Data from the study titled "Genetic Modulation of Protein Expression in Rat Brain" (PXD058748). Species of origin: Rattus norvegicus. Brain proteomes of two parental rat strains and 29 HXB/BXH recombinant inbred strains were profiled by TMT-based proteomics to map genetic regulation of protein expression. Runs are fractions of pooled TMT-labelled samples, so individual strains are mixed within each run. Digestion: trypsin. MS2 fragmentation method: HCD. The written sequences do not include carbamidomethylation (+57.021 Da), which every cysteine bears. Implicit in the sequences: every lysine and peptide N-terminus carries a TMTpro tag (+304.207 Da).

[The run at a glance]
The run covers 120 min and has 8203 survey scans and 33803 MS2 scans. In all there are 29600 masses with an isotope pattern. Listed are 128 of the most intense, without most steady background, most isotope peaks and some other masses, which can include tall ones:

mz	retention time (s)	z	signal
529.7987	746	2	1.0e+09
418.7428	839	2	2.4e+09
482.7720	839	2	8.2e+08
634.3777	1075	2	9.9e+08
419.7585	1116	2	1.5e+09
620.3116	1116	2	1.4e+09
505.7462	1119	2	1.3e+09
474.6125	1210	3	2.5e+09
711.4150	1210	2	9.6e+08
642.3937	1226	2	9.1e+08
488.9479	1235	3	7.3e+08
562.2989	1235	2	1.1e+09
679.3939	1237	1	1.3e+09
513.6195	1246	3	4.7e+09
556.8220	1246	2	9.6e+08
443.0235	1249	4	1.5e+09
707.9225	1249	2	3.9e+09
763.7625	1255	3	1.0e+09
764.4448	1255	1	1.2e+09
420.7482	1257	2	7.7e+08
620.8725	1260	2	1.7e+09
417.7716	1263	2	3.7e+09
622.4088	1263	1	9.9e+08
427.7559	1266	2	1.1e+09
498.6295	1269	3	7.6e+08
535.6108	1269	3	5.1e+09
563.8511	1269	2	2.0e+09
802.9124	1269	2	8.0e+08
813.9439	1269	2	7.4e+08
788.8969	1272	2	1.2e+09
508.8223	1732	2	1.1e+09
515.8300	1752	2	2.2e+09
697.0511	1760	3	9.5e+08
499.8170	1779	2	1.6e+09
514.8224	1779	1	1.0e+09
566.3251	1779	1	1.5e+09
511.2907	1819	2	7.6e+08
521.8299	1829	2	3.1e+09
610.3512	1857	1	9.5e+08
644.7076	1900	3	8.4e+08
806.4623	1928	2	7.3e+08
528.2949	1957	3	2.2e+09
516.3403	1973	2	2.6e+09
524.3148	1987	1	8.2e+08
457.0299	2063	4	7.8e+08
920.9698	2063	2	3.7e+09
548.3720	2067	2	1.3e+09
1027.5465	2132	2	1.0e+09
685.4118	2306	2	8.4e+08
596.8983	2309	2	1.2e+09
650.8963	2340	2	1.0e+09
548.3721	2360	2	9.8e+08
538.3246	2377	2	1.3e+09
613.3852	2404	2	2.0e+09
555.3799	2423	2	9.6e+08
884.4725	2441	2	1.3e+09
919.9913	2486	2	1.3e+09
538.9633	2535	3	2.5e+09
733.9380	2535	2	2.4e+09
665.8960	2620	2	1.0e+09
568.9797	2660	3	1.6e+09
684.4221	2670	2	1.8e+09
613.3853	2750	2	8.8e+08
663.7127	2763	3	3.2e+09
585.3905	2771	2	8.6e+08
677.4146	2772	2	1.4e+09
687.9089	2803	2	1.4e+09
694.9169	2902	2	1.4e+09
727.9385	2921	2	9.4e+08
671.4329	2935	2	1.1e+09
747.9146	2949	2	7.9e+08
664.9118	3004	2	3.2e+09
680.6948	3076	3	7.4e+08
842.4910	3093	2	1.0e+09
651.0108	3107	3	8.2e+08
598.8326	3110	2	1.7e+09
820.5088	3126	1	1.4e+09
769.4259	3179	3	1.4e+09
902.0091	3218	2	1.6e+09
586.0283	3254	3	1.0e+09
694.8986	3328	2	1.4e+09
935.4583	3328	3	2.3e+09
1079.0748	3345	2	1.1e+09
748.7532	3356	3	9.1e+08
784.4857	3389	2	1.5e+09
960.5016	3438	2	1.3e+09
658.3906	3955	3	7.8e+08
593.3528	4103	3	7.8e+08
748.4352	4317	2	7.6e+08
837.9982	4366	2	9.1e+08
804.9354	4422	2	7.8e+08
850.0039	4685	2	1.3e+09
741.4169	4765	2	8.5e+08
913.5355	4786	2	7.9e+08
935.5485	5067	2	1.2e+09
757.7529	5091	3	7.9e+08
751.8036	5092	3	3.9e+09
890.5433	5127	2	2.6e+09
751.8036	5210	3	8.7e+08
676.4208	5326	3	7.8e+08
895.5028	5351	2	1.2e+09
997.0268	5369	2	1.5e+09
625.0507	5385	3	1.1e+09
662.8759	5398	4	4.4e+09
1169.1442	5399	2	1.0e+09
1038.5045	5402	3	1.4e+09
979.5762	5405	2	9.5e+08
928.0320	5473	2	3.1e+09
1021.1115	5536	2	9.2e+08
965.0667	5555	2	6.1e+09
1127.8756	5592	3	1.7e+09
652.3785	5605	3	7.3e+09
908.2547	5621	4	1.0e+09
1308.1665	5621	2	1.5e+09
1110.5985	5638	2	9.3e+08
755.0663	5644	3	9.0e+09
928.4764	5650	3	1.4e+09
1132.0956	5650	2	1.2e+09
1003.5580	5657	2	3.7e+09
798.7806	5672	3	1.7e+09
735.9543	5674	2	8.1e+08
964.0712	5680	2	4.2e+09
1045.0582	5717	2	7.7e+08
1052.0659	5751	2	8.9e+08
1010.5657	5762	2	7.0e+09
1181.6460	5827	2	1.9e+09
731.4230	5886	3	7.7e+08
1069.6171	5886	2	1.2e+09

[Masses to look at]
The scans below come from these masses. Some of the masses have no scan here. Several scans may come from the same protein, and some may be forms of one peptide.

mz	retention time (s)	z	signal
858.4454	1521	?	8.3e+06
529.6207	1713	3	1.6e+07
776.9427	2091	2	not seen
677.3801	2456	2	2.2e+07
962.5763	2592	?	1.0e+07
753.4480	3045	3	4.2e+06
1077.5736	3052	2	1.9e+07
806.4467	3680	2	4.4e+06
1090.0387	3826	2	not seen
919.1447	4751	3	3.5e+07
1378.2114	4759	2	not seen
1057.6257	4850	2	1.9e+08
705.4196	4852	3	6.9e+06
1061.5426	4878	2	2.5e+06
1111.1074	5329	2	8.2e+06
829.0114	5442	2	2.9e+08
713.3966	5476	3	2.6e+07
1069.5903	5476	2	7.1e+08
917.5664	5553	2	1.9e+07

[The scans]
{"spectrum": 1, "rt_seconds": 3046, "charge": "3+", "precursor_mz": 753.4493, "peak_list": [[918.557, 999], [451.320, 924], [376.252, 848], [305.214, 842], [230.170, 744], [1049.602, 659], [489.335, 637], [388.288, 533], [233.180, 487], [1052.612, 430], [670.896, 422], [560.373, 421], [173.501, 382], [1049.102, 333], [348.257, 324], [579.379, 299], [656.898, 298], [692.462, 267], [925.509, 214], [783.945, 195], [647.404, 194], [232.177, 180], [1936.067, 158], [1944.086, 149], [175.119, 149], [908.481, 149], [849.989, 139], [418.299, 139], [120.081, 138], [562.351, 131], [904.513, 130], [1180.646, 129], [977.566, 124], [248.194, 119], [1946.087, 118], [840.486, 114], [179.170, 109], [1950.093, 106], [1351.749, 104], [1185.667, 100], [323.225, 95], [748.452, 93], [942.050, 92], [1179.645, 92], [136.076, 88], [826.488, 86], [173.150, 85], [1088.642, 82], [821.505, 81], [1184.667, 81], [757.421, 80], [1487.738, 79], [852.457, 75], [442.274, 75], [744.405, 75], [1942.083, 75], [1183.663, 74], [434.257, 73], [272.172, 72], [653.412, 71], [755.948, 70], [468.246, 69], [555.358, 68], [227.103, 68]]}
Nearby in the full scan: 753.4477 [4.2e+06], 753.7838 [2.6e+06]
Ions assigned: 451.320: y1 +K, 579.379: y2 +Q, 692.462: y3 +L, 821.505: y4 +E, 918.557: y5 +P, 755.948: y7++ +CK, 849.989: y9++ +ST, 942.050: y11++ +LA, 376.252: b1 +A, 489.335: b2 +L, 560.373: b3 +A, 647.404: b4 +S, 748.452: b5 +T, 908.481: b6 +C, 670.896: b7++ +K, 783.945: b9++ +PE, 840.486: b10++ +L, 904.513: b11++ +Q, 562.351: y2-NH3, 348.257: a1, 227.103: int PE, 468.246: int PELQ, 305.214: tag ion
Best match: ALASTCKPELQK, almost certain
Protein: Protein Niban 1 (Niban1, Q9ESN0)

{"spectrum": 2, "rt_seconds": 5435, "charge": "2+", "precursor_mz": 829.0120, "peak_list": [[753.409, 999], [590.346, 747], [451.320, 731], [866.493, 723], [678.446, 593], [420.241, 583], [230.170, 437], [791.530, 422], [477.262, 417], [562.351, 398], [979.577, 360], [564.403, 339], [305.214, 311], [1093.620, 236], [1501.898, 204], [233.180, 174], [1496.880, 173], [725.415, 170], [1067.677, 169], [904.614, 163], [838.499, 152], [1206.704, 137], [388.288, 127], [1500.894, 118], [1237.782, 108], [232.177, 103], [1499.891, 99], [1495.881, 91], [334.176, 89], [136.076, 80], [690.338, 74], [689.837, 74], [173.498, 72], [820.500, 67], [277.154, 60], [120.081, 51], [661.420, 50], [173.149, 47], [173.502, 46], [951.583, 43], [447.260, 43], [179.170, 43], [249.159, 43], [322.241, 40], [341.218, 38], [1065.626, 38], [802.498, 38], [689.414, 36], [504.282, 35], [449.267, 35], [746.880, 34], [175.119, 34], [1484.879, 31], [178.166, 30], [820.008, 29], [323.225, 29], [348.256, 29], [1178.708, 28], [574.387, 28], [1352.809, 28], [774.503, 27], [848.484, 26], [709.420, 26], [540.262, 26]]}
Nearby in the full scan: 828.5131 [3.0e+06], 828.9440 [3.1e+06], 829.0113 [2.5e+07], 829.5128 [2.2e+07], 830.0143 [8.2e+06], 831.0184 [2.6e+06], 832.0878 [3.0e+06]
Ions assigned: 451.320: y1 +K, 564.403: y2 +I, 678.446: y3 +N, 791.530: y4 +L, 904.614: y5 +L, 753.409: b4, 866.493: b5 +L, 979.577: b6 +L, 1093.620: b7 +N, 1206.704: b8 +I, 661.420: y3-NH3, 774.503: y4-NH3, 689.414: b4-CH4SO, 802.498: b5-CH4SO, 848.484: b5-H2O, 725.415: a4, 838.499: a5, 951.583: a6, 1065.626: a7, 1178.708: a8, 820.008: prec-H2O++, 820.500: prec-NH3++, 341.218: int LLN, 305.214: tag ion
Best match: ISM(+15.99)TLLNIK, almost certain
Protein: Centrosomal protein 152 (Predicted) (Cep152_predicted, A6HPX1)

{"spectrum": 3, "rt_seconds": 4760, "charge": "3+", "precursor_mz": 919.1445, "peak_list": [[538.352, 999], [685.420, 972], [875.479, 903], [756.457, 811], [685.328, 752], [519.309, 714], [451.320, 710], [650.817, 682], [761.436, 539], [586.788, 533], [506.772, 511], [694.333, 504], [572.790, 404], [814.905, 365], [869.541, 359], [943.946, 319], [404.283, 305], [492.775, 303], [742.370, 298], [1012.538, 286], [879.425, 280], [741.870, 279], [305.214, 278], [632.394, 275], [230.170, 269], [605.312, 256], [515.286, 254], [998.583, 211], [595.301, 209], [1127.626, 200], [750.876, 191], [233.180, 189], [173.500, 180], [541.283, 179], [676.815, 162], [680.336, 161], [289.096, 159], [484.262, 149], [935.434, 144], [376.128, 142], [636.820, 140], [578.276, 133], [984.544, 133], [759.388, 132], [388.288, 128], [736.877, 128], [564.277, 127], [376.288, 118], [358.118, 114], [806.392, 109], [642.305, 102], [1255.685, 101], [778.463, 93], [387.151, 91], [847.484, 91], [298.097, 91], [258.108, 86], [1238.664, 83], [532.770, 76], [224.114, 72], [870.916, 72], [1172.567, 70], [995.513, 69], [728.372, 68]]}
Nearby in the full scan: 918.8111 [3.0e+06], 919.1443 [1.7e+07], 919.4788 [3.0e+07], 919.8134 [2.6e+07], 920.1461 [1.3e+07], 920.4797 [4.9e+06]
Ions assigned: 451.320: y1 +K, 538.352: y2 +S, 685.420: y3 +F, 756.457: y4 +A, 869.541: y5 +L, 998.583: y6 +E, 1127.626: y7 +E, 1255.685: y8 +Q, 404.283: b1 +V, 519.309: b2 +D, 632.394: b3 +L, 761.436: b4 +E, 875.479: b5 +N, 1012.538: b6 +H, 506.772: b6++, 1172.567: b7 +C, 586.788: b7++, 650.817: b8++ +Q, 694.333: b9++ +S, 750.876: b10++ +L, 814.905: b11++ +Q, 879.425: b12++ +E, 943.946: b13++ +E, 1238.664: y8-NH3, 995.513: b6-NH3, 578.276: b7-NH3++, 642.305: b8-NH3++, 685.328: b9-H2O++, 741.870: b10-H2O++, 806.392: b11-NH3++, 870.916: b12-NH3++, 935.434: b13-NH3++, 376.288: a1, 847.484: a5, 984.544: a6, 258.108: int QE, 289.096: int CQ, 298.097: int HC, 358.118: int CQS-H2O, 376.128: int CQS, 387.151: int QEE, 305.214: tag ion, 742.370: b10-H2O++ isotope
Best match: VDLENHCQSLQEELAFSK, almost certain
Protein: Lamin B2 (Lmnb2, D3ZLC1)

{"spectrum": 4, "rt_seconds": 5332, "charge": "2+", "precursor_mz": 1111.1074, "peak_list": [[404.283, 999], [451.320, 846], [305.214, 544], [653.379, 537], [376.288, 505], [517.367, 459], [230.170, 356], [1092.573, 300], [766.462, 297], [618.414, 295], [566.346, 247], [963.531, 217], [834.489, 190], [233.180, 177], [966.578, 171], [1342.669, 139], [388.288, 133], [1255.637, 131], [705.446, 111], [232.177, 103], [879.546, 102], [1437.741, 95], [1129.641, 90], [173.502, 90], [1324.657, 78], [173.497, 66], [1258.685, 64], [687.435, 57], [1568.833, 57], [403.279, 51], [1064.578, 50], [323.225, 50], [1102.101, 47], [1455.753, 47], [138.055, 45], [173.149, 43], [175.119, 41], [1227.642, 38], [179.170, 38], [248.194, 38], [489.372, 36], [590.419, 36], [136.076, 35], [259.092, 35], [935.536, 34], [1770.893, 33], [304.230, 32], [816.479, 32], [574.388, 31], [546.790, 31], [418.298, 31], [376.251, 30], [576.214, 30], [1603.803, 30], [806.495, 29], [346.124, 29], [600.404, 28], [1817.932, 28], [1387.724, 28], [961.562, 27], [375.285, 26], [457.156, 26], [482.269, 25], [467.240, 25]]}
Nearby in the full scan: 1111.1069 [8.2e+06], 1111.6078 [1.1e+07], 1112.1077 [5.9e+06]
Ions assigned: 451.320: y1 +K, 566.346: y2 +D, 653.379: y3 +S, 766.462: y4 +L, 879.546: y5 +L, 966.578: y6 +S, 1129.641: y7 +Y, 1258.685: y8 +E, 1387.724: y9 +E, 1603.803: y11 +SE, 1817.932: y13 +LT, 404.283: b1 +V, 517.367: b2 +L, 618.414: b3 +T, 705.446: b4 +S, 834.489: b5 +E, 963.531: b6 +E, 1092.573: b7 +E, 1255.637: b8 +Y, 1342.669: b9 +S, 1455.753: b10 +L, 1568.833: b11 +L, 1770.893: b13 +SD, 600.404: b3-H2O, 687.435: b4-H2O, 816.479: b5-H2O, 1324.657: b9-H2O, 1437.741: b10-H2O, 376.288: a1, 489.372: a2, 590.419: a3, 806.495: a5, 935.536: a6, 1064.578: a7, 1227.642: a8, 1102.101: prec-H2O++, 259.092: int EE, 346.124: int SEE, 136.076: imm. Y, 305.214: tag ion
Best match: VLTSEEEYSLLSDK, almost certain
Protein: Protein Niban 1 (Niban1, Q9ESN0)

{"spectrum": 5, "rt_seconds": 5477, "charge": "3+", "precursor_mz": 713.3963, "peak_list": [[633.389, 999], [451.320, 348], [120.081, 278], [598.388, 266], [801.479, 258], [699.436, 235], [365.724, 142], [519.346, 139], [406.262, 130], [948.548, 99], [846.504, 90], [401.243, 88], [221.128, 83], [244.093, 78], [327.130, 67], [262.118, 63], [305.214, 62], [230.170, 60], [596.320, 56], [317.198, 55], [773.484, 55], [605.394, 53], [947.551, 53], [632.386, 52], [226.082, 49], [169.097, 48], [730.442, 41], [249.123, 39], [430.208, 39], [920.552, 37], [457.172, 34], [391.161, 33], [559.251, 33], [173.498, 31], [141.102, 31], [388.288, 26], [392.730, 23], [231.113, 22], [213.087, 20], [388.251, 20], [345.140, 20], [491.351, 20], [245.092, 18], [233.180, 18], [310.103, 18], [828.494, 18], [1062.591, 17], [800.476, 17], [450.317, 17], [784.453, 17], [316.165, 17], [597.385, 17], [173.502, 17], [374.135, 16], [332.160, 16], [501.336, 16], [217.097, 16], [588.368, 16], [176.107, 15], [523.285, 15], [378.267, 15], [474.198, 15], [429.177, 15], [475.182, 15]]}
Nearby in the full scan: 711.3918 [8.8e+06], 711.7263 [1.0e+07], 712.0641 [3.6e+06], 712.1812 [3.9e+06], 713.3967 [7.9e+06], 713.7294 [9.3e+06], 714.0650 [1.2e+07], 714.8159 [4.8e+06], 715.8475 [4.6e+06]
Ions assigned: 451.320: y1 +K, 598.388: y2 +F, 699.436: y3 +T, 846.504: y4 +F, 947.551: y5 +T, 406.262: b1 +T, 519.346: b2 +L, 633.389: b3 +N, 730.442: b4 +P, 801.479: b5 +A, 948.548: b6 +F, 1062.591: b7 +N, 828.494: y4-H2O, 501.336: b2-H2O, 784.453: b5-NH3, 378.267: a1, 491.351: a2, 605.394: a3, 773.484: a5, 920.552: a6, 141.102: int PA-CO, 169.097: int PA, 221.128: int TF-CO, 226.082: int NE-H2O, 231.113: int TF-H2O, 244.093: int NE, 249.123: int TF, 262.118: int FN, 316.165: int PAF, 327.130: int NET-H2O, 345.140: int NET, 391.161: int FNE, 430.208: int NPAF, 559.251: int PAFNE, 120.081: imm. F, 305.214: tag ion
Best match: TLNPAFNETFTFK, almost certain
Protein: Synaptotagmin-2 (Syt2, P29101)

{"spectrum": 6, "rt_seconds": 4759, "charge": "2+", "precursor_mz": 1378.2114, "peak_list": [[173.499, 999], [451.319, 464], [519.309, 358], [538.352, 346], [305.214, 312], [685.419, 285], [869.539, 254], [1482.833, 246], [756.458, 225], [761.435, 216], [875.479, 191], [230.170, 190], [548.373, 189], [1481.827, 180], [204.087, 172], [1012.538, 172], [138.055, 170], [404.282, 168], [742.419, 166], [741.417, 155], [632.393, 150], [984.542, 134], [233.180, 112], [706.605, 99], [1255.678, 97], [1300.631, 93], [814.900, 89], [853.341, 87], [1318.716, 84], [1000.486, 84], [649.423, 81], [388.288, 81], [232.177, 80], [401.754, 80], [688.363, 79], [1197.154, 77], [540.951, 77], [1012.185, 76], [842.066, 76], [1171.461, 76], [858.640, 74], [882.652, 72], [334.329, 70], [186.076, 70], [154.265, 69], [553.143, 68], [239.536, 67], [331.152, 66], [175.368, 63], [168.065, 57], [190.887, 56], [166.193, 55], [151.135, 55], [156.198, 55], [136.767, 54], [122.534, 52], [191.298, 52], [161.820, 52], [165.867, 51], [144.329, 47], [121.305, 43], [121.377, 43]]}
The same neutral mass as scan 3, at another charge and at about the same time. The peaks in common include that scan's b6, b11++, y1, y2, y3, y4, y5 and y8.
Ions assigned: 451.319: y1 +K, 538.352: y2 +S, 685.419: y3 +F, 756.458: y4 +A, 869.539: y5 +L, 1255.678: y8 +QEE, 404.282: b1 +V, 519.309: b2 +D, 632.393: b3 +L, 761.435: b4 +E, 875.479: b5 +N, 1012.538: b6 +H, 1300.631: b8 +CQ, 814.900: b11++ +SLQ, 1000.486: b14++ +EEL, 984.542: a6, 305.214: tag ion
Best match: VDLENHCQSLQEELAFSK, almost certain
Protein: Lamin B2 (Lmnb2, D3ZLC1)

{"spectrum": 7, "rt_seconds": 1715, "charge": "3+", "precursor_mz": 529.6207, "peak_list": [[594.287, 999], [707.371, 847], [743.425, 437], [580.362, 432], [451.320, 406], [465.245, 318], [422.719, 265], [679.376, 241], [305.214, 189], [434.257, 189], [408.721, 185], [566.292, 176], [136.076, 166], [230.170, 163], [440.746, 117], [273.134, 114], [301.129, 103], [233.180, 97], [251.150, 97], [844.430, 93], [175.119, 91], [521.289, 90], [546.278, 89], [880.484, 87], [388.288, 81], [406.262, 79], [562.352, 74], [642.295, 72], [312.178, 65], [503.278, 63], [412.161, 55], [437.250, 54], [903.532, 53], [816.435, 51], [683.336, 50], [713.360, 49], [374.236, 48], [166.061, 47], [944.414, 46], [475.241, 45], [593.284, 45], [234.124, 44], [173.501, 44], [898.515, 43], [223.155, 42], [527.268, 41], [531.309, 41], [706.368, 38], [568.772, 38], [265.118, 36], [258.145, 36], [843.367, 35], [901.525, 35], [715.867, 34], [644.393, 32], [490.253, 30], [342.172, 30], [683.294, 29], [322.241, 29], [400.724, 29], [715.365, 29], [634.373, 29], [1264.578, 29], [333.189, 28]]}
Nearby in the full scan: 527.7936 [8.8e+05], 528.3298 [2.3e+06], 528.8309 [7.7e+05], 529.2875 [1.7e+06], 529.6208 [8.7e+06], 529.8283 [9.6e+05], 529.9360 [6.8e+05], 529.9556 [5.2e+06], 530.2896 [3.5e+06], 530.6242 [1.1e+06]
Ions assigned: 451.320: y1 +K, 580.362: y2 +E, 743.425: y3 +Y, 880.484: y4 +H, 440.746: y4++, 465.245: b1 +C, 594.287: b2 +E, 707.371: b3 +L, 844.430: b4 +H, 422.719: b4++, 568.772: b6++ +YE, 562.352: y2-H2O, 437.250: a1, 566.292: a2, 679.376: a3, 816.435: a4, 223.155: int LH-CO, 251.150: int LH, 273.134: int HY-CO, 301.129: int HY, 136.076: imm. Y, 305.214: tag ion
Best match: CELHYEK, almost certain
Protein: Haptoglobin (Hp, P06866)

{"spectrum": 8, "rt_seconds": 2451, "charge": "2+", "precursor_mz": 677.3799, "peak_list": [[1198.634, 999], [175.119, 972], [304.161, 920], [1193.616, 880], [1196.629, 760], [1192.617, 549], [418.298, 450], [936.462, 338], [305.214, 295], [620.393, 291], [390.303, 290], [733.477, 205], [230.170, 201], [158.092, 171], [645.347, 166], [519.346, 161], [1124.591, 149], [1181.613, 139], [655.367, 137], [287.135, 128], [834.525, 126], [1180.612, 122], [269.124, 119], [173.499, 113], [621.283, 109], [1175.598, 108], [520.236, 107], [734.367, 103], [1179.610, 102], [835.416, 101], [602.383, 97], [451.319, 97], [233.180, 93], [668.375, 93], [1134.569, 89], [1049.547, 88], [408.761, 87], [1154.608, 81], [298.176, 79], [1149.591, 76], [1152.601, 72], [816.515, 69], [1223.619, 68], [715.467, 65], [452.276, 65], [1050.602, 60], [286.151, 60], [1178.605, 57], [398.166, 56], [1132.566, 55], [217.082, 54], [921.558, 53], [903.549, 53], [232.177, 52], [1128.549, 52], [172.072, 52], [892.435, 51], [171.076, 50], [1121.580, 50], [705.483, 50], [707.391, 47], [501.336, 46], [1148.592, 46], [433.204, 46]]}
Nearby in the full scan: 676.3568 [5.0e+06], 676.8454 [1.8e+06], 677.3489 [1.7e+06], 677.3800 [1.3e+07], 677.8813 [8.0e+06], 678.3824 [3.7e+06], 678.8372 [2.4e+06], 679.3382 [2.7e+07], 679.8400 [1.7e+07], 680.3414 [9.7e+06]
Ions assigned: 175.119: y1 +R, 304.161: y2 +E, 433.204: y3 +E, 520.236: y4 +S, 621.283: y5 +T, 734.367: y6 +L, 835.416: y7 +T, 936.462: y8 +T, 418.298: b1 +I, 519.346: b2 +T, 620.393: b3 +T, 733.477: b4 +L, 834.525: b5 +T, 921.558: b6 +S, 1050.602: b7 +E, 158.092: y1-NH3, 286.151: y2-H2O, 287.135: y2-NH3, 501.336: b2-H2O, 602.383: b3-H2O, 715.467: b4-H2O, 816.515: b5-H2O, 903.549: b6-H2O, 390.303: a1, 705.483: a4, 668.375: prec-H2O++, 217.082: int SE, 305.214: tag ion
Best match: ITTLTSEER, almost certain
Protein: Actin-associated protein FAM107A (Fam107a, M0R3K6)

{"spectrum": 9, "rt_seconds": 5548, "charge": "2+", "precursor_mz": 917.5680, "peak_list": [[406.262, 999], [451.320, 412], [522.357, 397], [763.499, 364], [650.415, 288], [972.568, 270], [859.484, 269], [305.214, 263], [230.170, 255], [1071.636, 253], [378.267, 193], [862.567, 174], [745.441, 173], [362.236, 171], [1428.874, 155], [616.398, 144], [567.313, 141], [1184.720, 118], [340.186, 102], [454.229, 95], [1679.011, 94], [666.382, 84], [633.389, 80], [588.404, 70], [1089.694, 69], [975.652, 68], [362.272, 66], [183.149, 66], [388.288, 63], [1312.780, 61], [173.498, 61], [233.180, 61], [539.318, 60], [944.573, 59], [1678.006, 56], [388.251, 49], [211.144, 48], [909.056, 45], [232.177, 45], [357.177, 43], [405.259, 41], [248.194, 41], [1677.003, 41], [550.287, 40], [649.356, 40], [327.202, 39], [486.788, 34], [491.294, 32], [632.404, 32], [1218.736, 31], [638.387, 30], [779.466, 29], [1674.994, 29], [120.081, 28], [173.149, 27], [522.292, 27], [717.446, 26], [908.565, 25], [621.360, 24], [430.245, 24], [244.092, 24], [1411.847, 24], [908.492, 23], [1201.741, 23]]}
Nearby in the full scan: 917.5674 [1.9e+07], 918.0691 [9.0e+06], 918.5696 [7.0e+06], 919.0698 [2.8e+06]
Ions assigned: 451.320: y1 +K, 522.357: y2 +A, 650.415: y3 +Q, 763.499: y4 +L, 862.567: y5 +V, 975.652: y6 +L, 1089.694: y7 +N, 1218.736: y8 +E, 1428.874: y10 +PL, 406.262: b1 +T, 616.398: b3 +PL, 745.441: b4 +E, 859.484: b5 +N, 972.568: b6 +L, 1071.636: b7 +V, 1184.720: b8 +L, 1312.780: b9 +Q, 632.404: y3-H2O, 633.389: y3-NH3, 1411.847: y10-NH3, 378.267: a1, 588.404: a3, 717.446: a4, 944.573: a6, 908.565: prec-H2O++, 909.056: prec-NH3++, 183.149: int PL-CO, 211.144: int PL, 244.092: int EN, 327.202: int NLV, 340.186: int PLE, 357.177: int LEN, 454.229: int PLEN, 567.313: int PLENL, 666.382: int PLENLV, 305.214: tag ion
Best match: TPLENLVLQAK, almost certain
Protein: ATP-dependent RNA helicase DHX30 (Dhx30, Q5BJS0)

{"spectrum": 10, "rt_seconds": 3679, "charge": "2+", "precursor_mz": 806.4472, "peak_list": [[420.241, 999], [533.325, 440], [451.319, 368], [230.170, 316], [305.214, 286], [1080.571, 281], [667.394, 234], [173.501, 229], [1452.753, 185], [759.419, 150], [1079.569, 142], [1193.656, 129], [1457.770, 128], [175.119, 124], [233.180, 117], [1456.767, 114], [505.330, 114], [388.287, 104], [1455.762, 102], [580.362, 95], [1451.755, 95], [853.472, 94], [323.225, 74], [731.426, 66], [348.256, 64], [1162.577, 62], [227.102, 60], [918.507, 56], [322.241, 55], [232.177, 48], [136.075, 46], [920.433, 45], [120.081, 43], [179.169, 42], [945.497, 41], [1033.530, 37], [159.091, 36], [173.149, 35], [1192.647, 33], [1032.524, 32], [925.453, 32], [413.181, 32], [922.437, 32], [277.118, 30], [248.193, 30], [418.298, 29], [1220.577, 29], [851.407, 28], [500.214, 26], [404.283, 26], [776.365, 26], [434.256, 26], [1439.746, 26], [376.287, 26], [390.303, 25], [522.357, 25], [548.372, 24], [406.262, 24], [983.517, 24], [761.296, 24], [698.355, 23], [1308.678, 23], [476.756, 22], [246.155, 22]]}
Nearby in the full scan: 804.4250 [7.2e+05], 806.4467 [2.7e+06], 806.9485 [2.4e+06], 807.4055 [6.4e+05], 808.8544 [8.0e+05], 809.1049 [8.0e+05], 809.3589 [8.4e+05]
Ions assigned: 451.319: y1 +K, 580.362: y2 +E, 667.394: y3 +S, 853.472: y4 +W, 1079.569: y6 +PE, 1192.647: y7 +L, 420.241: b1 +D, 533.325: b2 +L, 759.419: b4 +PE, 945.497: b5 +W, 1032.524: b6 +S, 505.330: a2, 731.426: a4, 227.102: int PE, 413.181: int PEW, 500.214: int PEWS, 159.091: imm. W, 305.214: tag ion, 1033.530: b6 isotope
Best match: DLPEWSEK, almost certain
Protein: Spartin (Spart, E9PT90)

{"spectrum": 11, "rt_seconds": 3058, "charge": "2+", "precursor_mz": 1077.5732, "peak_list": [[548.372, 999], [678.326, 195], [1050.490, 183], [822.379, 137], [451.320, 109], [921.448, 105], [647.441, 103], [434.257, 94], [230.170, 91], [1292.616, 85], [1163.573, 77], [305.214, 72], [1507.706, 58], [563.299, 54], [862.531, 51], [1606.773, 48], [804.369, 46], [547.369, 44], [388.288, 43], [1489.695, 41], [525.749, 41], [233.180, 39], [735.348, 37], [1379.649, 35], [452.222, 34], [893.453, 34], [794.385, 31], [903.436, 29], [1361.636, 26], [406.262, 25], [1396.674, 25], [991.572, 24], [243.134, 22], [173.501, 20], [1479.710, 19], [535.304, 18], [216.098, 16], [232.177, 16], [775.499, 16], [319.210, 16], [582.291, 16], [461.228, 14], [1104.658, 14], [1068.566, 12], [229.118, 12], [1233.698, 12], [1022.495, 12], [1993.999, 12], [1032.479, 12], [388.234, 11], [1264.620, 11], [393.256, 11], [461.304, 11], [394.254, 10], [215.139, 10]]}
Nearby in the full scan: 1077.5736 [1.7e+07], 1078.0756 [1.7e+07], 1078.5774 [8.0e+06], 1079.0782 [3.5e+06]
Ions assigned: 451.320: y1 +K, 548.372: y2 +P, 647.441: y3 +V, 775.499: y4 +Q, 862.531: y5 +S, 991.572: y6 +E, 1104.658: y7 +L, 1233.698: y8 +E, 434.257: b1 +E, 563.299: b2 +E, 678.326: b3 +D, 735.348: b4 +G, 822.379: b5 +S, 921.448: b6 +V, 1050.490: b7 +E, 1163.573: b8 +L, 1292.616: b9 +E, 1379.649: b10 +S, 1507.706: b11 +Q, 1606.773: b12 +V, 804.369: b5-H2O, 903.436: b6-H2O, 1032.479: b7-H2O, 1361.636: b10-H2O, 1489.695: b11-H2O, 406.262: a1, 535.304: a2, 794.385: a5, 893.453: a6, 1022.495: a7, 1264.620: a9, 1479.710: a11, 1068.566: prec-H2O++, 215.139: int EL-CO, 216.098: int SQ, 229.118: int VE, 243.134: int EL, 305.214: tag ion
Best match: EEDGSVELESQVPK, almost certain
Protein: Uncharacterized protein RGD1308601_predicted (Ark2n, A6KMV4)

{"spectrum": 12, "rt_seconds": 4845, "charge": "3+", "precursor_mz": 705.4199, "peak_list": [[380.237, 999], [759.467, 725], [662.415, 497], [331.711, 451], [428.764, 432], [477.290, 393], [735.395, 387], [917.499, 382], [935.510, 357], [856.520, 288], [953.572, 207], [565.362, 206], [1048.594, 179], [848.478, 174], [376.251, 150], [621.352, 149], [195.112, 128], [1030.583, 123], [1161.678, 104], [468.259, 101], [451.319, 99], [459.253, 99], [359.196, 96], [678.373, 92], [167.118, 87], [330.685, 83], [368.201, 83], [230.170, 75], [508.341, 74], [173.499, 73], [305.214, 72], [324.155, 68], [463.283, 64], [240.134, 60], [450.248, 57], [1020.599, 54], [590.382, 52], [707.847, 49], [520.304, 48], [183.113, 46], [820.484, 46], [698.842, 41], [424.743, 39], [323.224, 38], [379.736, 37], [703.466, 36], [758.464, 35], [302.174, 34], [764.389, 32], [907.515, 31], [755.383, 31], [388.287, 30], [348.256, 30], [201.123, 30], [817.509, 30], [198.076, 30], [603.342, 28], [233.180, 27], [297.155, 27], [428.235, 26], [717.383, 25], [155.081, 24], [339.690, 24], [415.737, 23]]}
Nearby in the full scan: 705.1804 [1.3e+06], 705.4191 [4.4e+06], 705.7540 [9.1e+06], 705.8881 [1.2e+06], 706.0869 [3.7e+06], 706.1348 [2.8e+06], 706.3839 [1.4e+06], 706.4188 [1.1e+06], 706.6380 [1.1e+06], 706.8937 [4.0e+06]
Ions assigned: 451.319: y1 +K, 508.341: y2 +G, 565.362: y3 +G, 662.415: y4 +P, 331.711: y4++, 759.467: y5 +P, 380.237: y5++, 856.520: y6 +P, 428.764: y6++, 953.572: y7 +P, 477.290: y7++, 376.251: b1 +A, 463.283: b2 +S, 520.304: b3 +G, 621.352: b4 +T, 678.373: b5 +G, 735.395: b6 +G, 848.478: b7 +L, 935.510: b8 +S, 1048.594: b9 +L, 1161.678: b10 +L, 603.342: b4-H2O, 717.383: b6-H2O, 917.499: b8-H2O, 1030.583: b9-H2O, 348.256: a1, 820.484: a7, 907.515: a8, 1020.599: a9, 155.081: int PG, 167.118: int PP-CO, 183.113: int LS-H2O, 195.112: int PP, 201.123: int LS, 305.214: tag ion
Best match: ASGTGGLSLLPPPPGGK, almost certain
Protein: Adaptin ear-binding coat-associated protein 1 (Necap1, P69682)

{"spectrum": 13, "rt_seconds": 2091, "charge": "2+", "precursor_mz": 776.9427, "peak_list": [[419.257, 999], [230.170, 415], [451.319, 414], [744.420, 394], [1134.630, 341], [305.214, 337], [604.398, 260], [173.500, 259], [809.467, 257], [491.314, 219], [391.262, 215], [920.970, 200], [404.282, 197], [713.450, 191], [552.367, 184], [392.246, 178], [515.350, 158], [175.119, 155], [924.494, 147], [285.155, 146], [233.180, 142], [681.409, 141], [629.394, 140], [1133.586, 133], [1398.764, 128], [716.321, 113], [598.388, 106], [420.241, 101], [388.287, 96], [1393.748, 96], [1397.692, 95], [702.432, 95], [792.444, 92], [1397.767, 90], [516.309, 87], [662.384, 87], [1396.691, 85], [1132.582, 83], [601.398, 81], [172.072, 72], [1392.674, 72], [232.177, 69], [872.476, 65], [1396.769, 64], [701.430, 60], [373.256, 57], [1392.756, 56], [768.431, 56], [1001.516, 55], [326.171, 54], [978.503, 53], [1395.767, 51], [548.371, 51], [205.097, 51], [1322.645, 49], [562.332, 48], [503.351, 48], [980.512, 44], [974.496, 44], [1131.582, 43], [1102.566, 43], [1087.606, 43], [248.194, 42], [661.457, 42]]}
Ions assigned: 451.319: y1 +K, 552.367: y2 +T, 681.409: y3 +E, 809.467: y4 +Q, 924.494: y5 +D, 1134.630: y7 +PL, 419.257: b1 +N, 516.309: b2 +P, 629.394: b3 +L, 744.420: b4 +D, 872.476: b5 +Q, 1001.516: b6 +E, 1102.566: b7 +T, 792.444: y4-NH3, 391.262: a1, 601.398: a3, 768.431: prec-NH3++, 326.171: int PLD, 305.214: tag ion
Best match: NPLDQETK, almost certain
Protein: Intraflagellar transport protein 140 homolog (Ift140, F1LY69)

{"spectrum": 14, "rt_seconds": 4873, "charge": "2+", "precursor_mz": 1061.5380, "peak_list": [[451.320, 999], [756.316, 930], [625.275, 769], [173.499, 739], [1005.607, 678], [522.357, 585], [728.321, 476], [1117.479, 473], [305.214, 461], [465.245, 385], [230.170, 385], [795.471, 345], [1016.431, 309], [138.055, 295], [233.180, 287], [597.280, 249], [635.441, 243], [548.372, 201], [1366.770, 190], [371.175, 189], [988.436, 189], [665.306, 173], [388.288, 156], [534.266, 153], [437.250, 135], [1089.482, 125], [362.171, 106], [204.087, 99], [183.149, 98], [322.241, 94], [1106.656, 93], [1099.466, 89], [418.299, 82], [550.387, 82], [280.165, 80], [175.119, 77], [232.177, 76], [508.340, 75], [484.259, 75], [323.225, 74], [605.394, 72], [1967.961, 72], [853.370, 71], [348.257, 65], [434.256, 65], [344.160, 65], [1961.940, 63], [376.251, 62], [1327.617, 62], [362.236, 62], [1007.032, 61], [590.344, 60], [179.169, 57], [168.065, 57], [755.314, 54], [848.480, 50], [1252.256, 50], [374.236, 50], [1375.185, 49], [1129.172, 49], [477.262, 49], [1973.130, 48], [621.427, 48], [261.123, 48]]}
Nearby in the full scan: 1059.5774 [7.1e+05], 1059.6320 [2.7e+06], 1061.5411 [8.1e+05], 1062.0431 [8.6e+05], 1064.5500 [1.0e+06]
Ions assigned: 451.320: y1 +K, 522.357: y2 +A, 635.441: y3 +I, 795.471: y4 +C, 1005.607: y6 +PI, 1106.656: y7 +T, 1366.770: y9 +PY, 465.245: b1 +C, 625.275: b2 +C, 756.316: b3 +M, 853.370: b4 +P, 1016.431: b5 +Y, 1117.479: b6 +T, 1327.617: b8 +PI, 1099.466: b6-H2O, 437.250: a1, 597.280: a2, 728.321: a3, 988.436: a5, 1089.482: a6, 261.123: int PY, 344.160: int PYT-H2O, 362.171: int PYT, 371.175: int PIC, 484.259: int PICI, 305.214: tag ion
Best match: CCMPYTPICIAK, almost certain
Protein: Xaa-Pro aminopeptidase 1 (Xpnpep1, O54975)

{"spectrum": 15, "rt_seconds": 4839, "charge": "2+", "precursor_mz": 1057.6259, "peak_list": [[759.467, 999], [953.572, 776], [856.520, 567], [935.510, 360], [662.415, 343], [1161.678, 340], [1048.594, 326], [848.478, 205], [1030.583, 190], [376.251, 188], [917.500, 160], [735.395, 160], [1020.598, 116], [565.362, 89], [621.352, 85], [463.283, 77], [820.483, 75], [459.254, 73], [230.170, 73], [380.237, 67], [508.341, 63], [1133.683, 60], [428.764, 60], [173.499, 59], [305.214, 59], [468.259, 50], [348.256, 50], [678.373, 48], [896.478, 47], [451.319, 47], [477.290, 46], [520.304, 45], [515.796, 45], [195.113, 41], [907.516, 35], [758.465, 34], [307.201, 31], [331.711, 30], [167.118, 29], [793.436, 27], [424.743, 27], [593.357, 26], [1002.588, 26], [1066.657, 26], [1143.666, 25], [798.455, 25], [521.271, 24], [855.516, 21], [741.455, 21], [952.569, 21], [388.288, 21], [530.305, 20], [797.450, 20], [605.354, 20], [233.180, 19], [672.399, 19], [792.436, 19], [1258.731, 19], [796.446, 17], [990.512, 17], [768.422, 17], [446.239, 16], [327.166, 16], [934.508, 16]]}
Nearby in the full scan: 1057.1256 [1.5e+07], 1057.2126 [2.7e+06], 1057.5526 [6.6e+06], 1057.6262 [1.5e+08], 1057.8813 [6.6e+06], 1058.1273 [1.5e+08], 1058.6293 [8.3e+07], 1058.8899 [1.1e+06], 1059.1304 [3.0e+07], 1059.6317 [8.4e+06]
The same neutral mass as scan 12, in a different charge state and at about the same time. Shared peaks include that scan's b10, y1, y2, y3, y4, y5, y6 and y7.
Ions assigned: 451.319: y1 +K, 508.341: y2 +G, 565.362: y3 +G, 662.415: y4 +P, 759.467: y5 +P, 856.520: y6 +P, 953.572: y7 +P, 1066.657: y8 +L, 376.251: b1 +A, 463.283: b2 +S, 520.304: b3 +G, 621.352: b4 +T, 678.373: b5 +G, 735.395: b6 +G, 848.478: b7 +L, 935.510: b8 +S, 1048.594: b9 +L, 1161.678: b10 +L, 1258.731: b11 +P, 917.500: b8-H2O, 1030.583: b9-H2O, 1143.666: b10-H2O, 348.256: a1, 593.357: a4, 820.483: a7, 907.516: a8, 1020.598: a9, 1133.683: a10, 167.118: int PP-CO, 195.113: int PP, 446.239: int PPPPG, 305.214: tag ion
Best match: ASGTGGLSLLPPPPGGK, almost certain
Protein: Adaptin ear-binding coat-associated protein 1 (Necap1, P69682)

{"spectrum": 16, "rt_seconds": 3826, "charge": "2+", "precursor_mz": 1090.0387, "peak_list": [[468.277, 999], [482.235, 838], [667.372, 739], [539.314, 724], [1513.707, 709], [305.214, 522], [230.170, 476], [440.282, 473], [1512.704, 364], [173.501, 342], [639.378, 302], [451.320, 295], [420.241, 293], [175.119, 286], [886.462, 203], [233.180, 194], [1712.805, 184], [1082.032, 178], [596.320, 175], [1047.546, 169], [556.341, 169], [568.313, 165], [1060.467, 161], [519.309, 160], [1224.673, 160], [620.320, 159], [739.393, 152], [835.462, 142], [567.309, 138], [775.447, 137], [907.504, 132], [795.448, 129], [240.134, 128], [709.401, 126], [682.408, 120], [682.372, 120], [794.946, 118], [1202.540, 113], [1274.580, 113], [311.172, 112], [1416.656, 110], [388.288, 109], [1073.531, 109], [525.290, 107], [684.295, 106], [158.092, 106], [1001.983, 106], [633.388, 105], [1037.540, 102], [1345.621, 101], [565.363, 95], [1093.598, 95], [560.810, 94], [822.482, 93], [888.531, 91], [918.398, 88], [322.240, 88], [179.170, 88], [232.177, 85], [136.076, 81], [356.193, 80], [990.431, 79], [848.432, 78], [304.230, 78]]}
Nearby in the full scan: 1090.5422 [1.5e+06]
Ions assigned: 175.119: y1 +R, 482.235: y4 +SYG, 684.295: y6 +SD, 918.398: y8 +AY, 1060.467: y10 +AA, 1202.540: y12 +AA, 1512.704: y16, 468.277: b1 +Y, 539.314: b2 +A, 667.372: b3 +Q, 835.462: b5 +PA, 158.092: y1-NH3, 440.282: a1, 639.378: a3, 240.134: int PAA, 311.172: int PAAA, 136.076: imm. Y, 305.214: tag ion
Best match: YAQPAAAAAAAAYSDSYGR, almost certain
Protein: RNA binding protein fox-1 homolog (Rbfox3, A6HL63)

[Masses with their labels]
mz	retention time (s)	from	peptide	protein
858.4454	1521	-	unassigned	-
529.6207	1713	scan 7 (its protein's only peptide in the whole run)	CELHYEK	Hp (rests on one peptide)
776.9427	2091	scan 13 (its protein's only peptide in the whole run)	NPLDQETK	Ift140 (rests on one peptide)
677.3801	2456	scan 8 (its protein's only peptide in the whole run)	ITTLTSEER	Fam107a (rests on one peptide)
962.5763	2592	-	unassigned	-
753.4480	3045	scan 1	ALASTCKPELQK	Niban1
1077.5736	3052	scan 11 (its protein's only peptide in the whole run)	EEDGSVELESQVPK	Ark2n (rests on one peptide)
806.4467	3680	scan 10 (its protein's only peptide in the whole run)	DLPEWSEK	Spart (rests on one peptide)
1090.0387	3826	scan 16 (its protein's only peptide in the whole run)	YAQPAAAAAAAAYSDSYGR	Rbfox3 (rests on one peptide)
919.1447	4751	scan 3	VDLENHCQSLQEELAFSK	Lmnb2
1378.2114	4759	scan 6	VDLENHCQSLQEELAFSK	Lmnb2
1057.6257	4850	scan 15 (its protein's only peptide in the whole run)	ASGTGGLSLLPPPPGGK	Necap1 (rests on one peptide)
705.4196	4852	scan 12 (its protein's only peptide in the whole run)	ASGTGGLSLLPPPPGGK	Necap1 (rests on one peptide)
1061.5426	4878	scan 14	CCMPYTPICIAK	Xpnpep1
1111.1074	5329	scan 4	VLTSEEEYSLLSDK	Niban1
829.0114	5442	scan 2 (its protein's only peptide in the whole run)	ISM(+15.99)TLLNIK	Centrosomal protein 152 (Predicted) (A6HPX1) (rests on one peptide)
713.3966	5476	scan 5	TLNPAFNETFTFK	Syt2
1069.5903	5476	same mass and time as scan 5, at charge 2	TLNPAFNETFTFK	Syt2
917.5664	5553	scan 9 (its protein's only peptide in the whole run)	TPLENLVLQAK	Dhx30 (rests on one peptide)

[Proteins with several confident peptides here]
- Scans 1 and 4: 2 peptides of Protein Niban 1 (Niban1, Q9ESN0). These scans cover residues 125-138 and 510-521 of its 937 residues.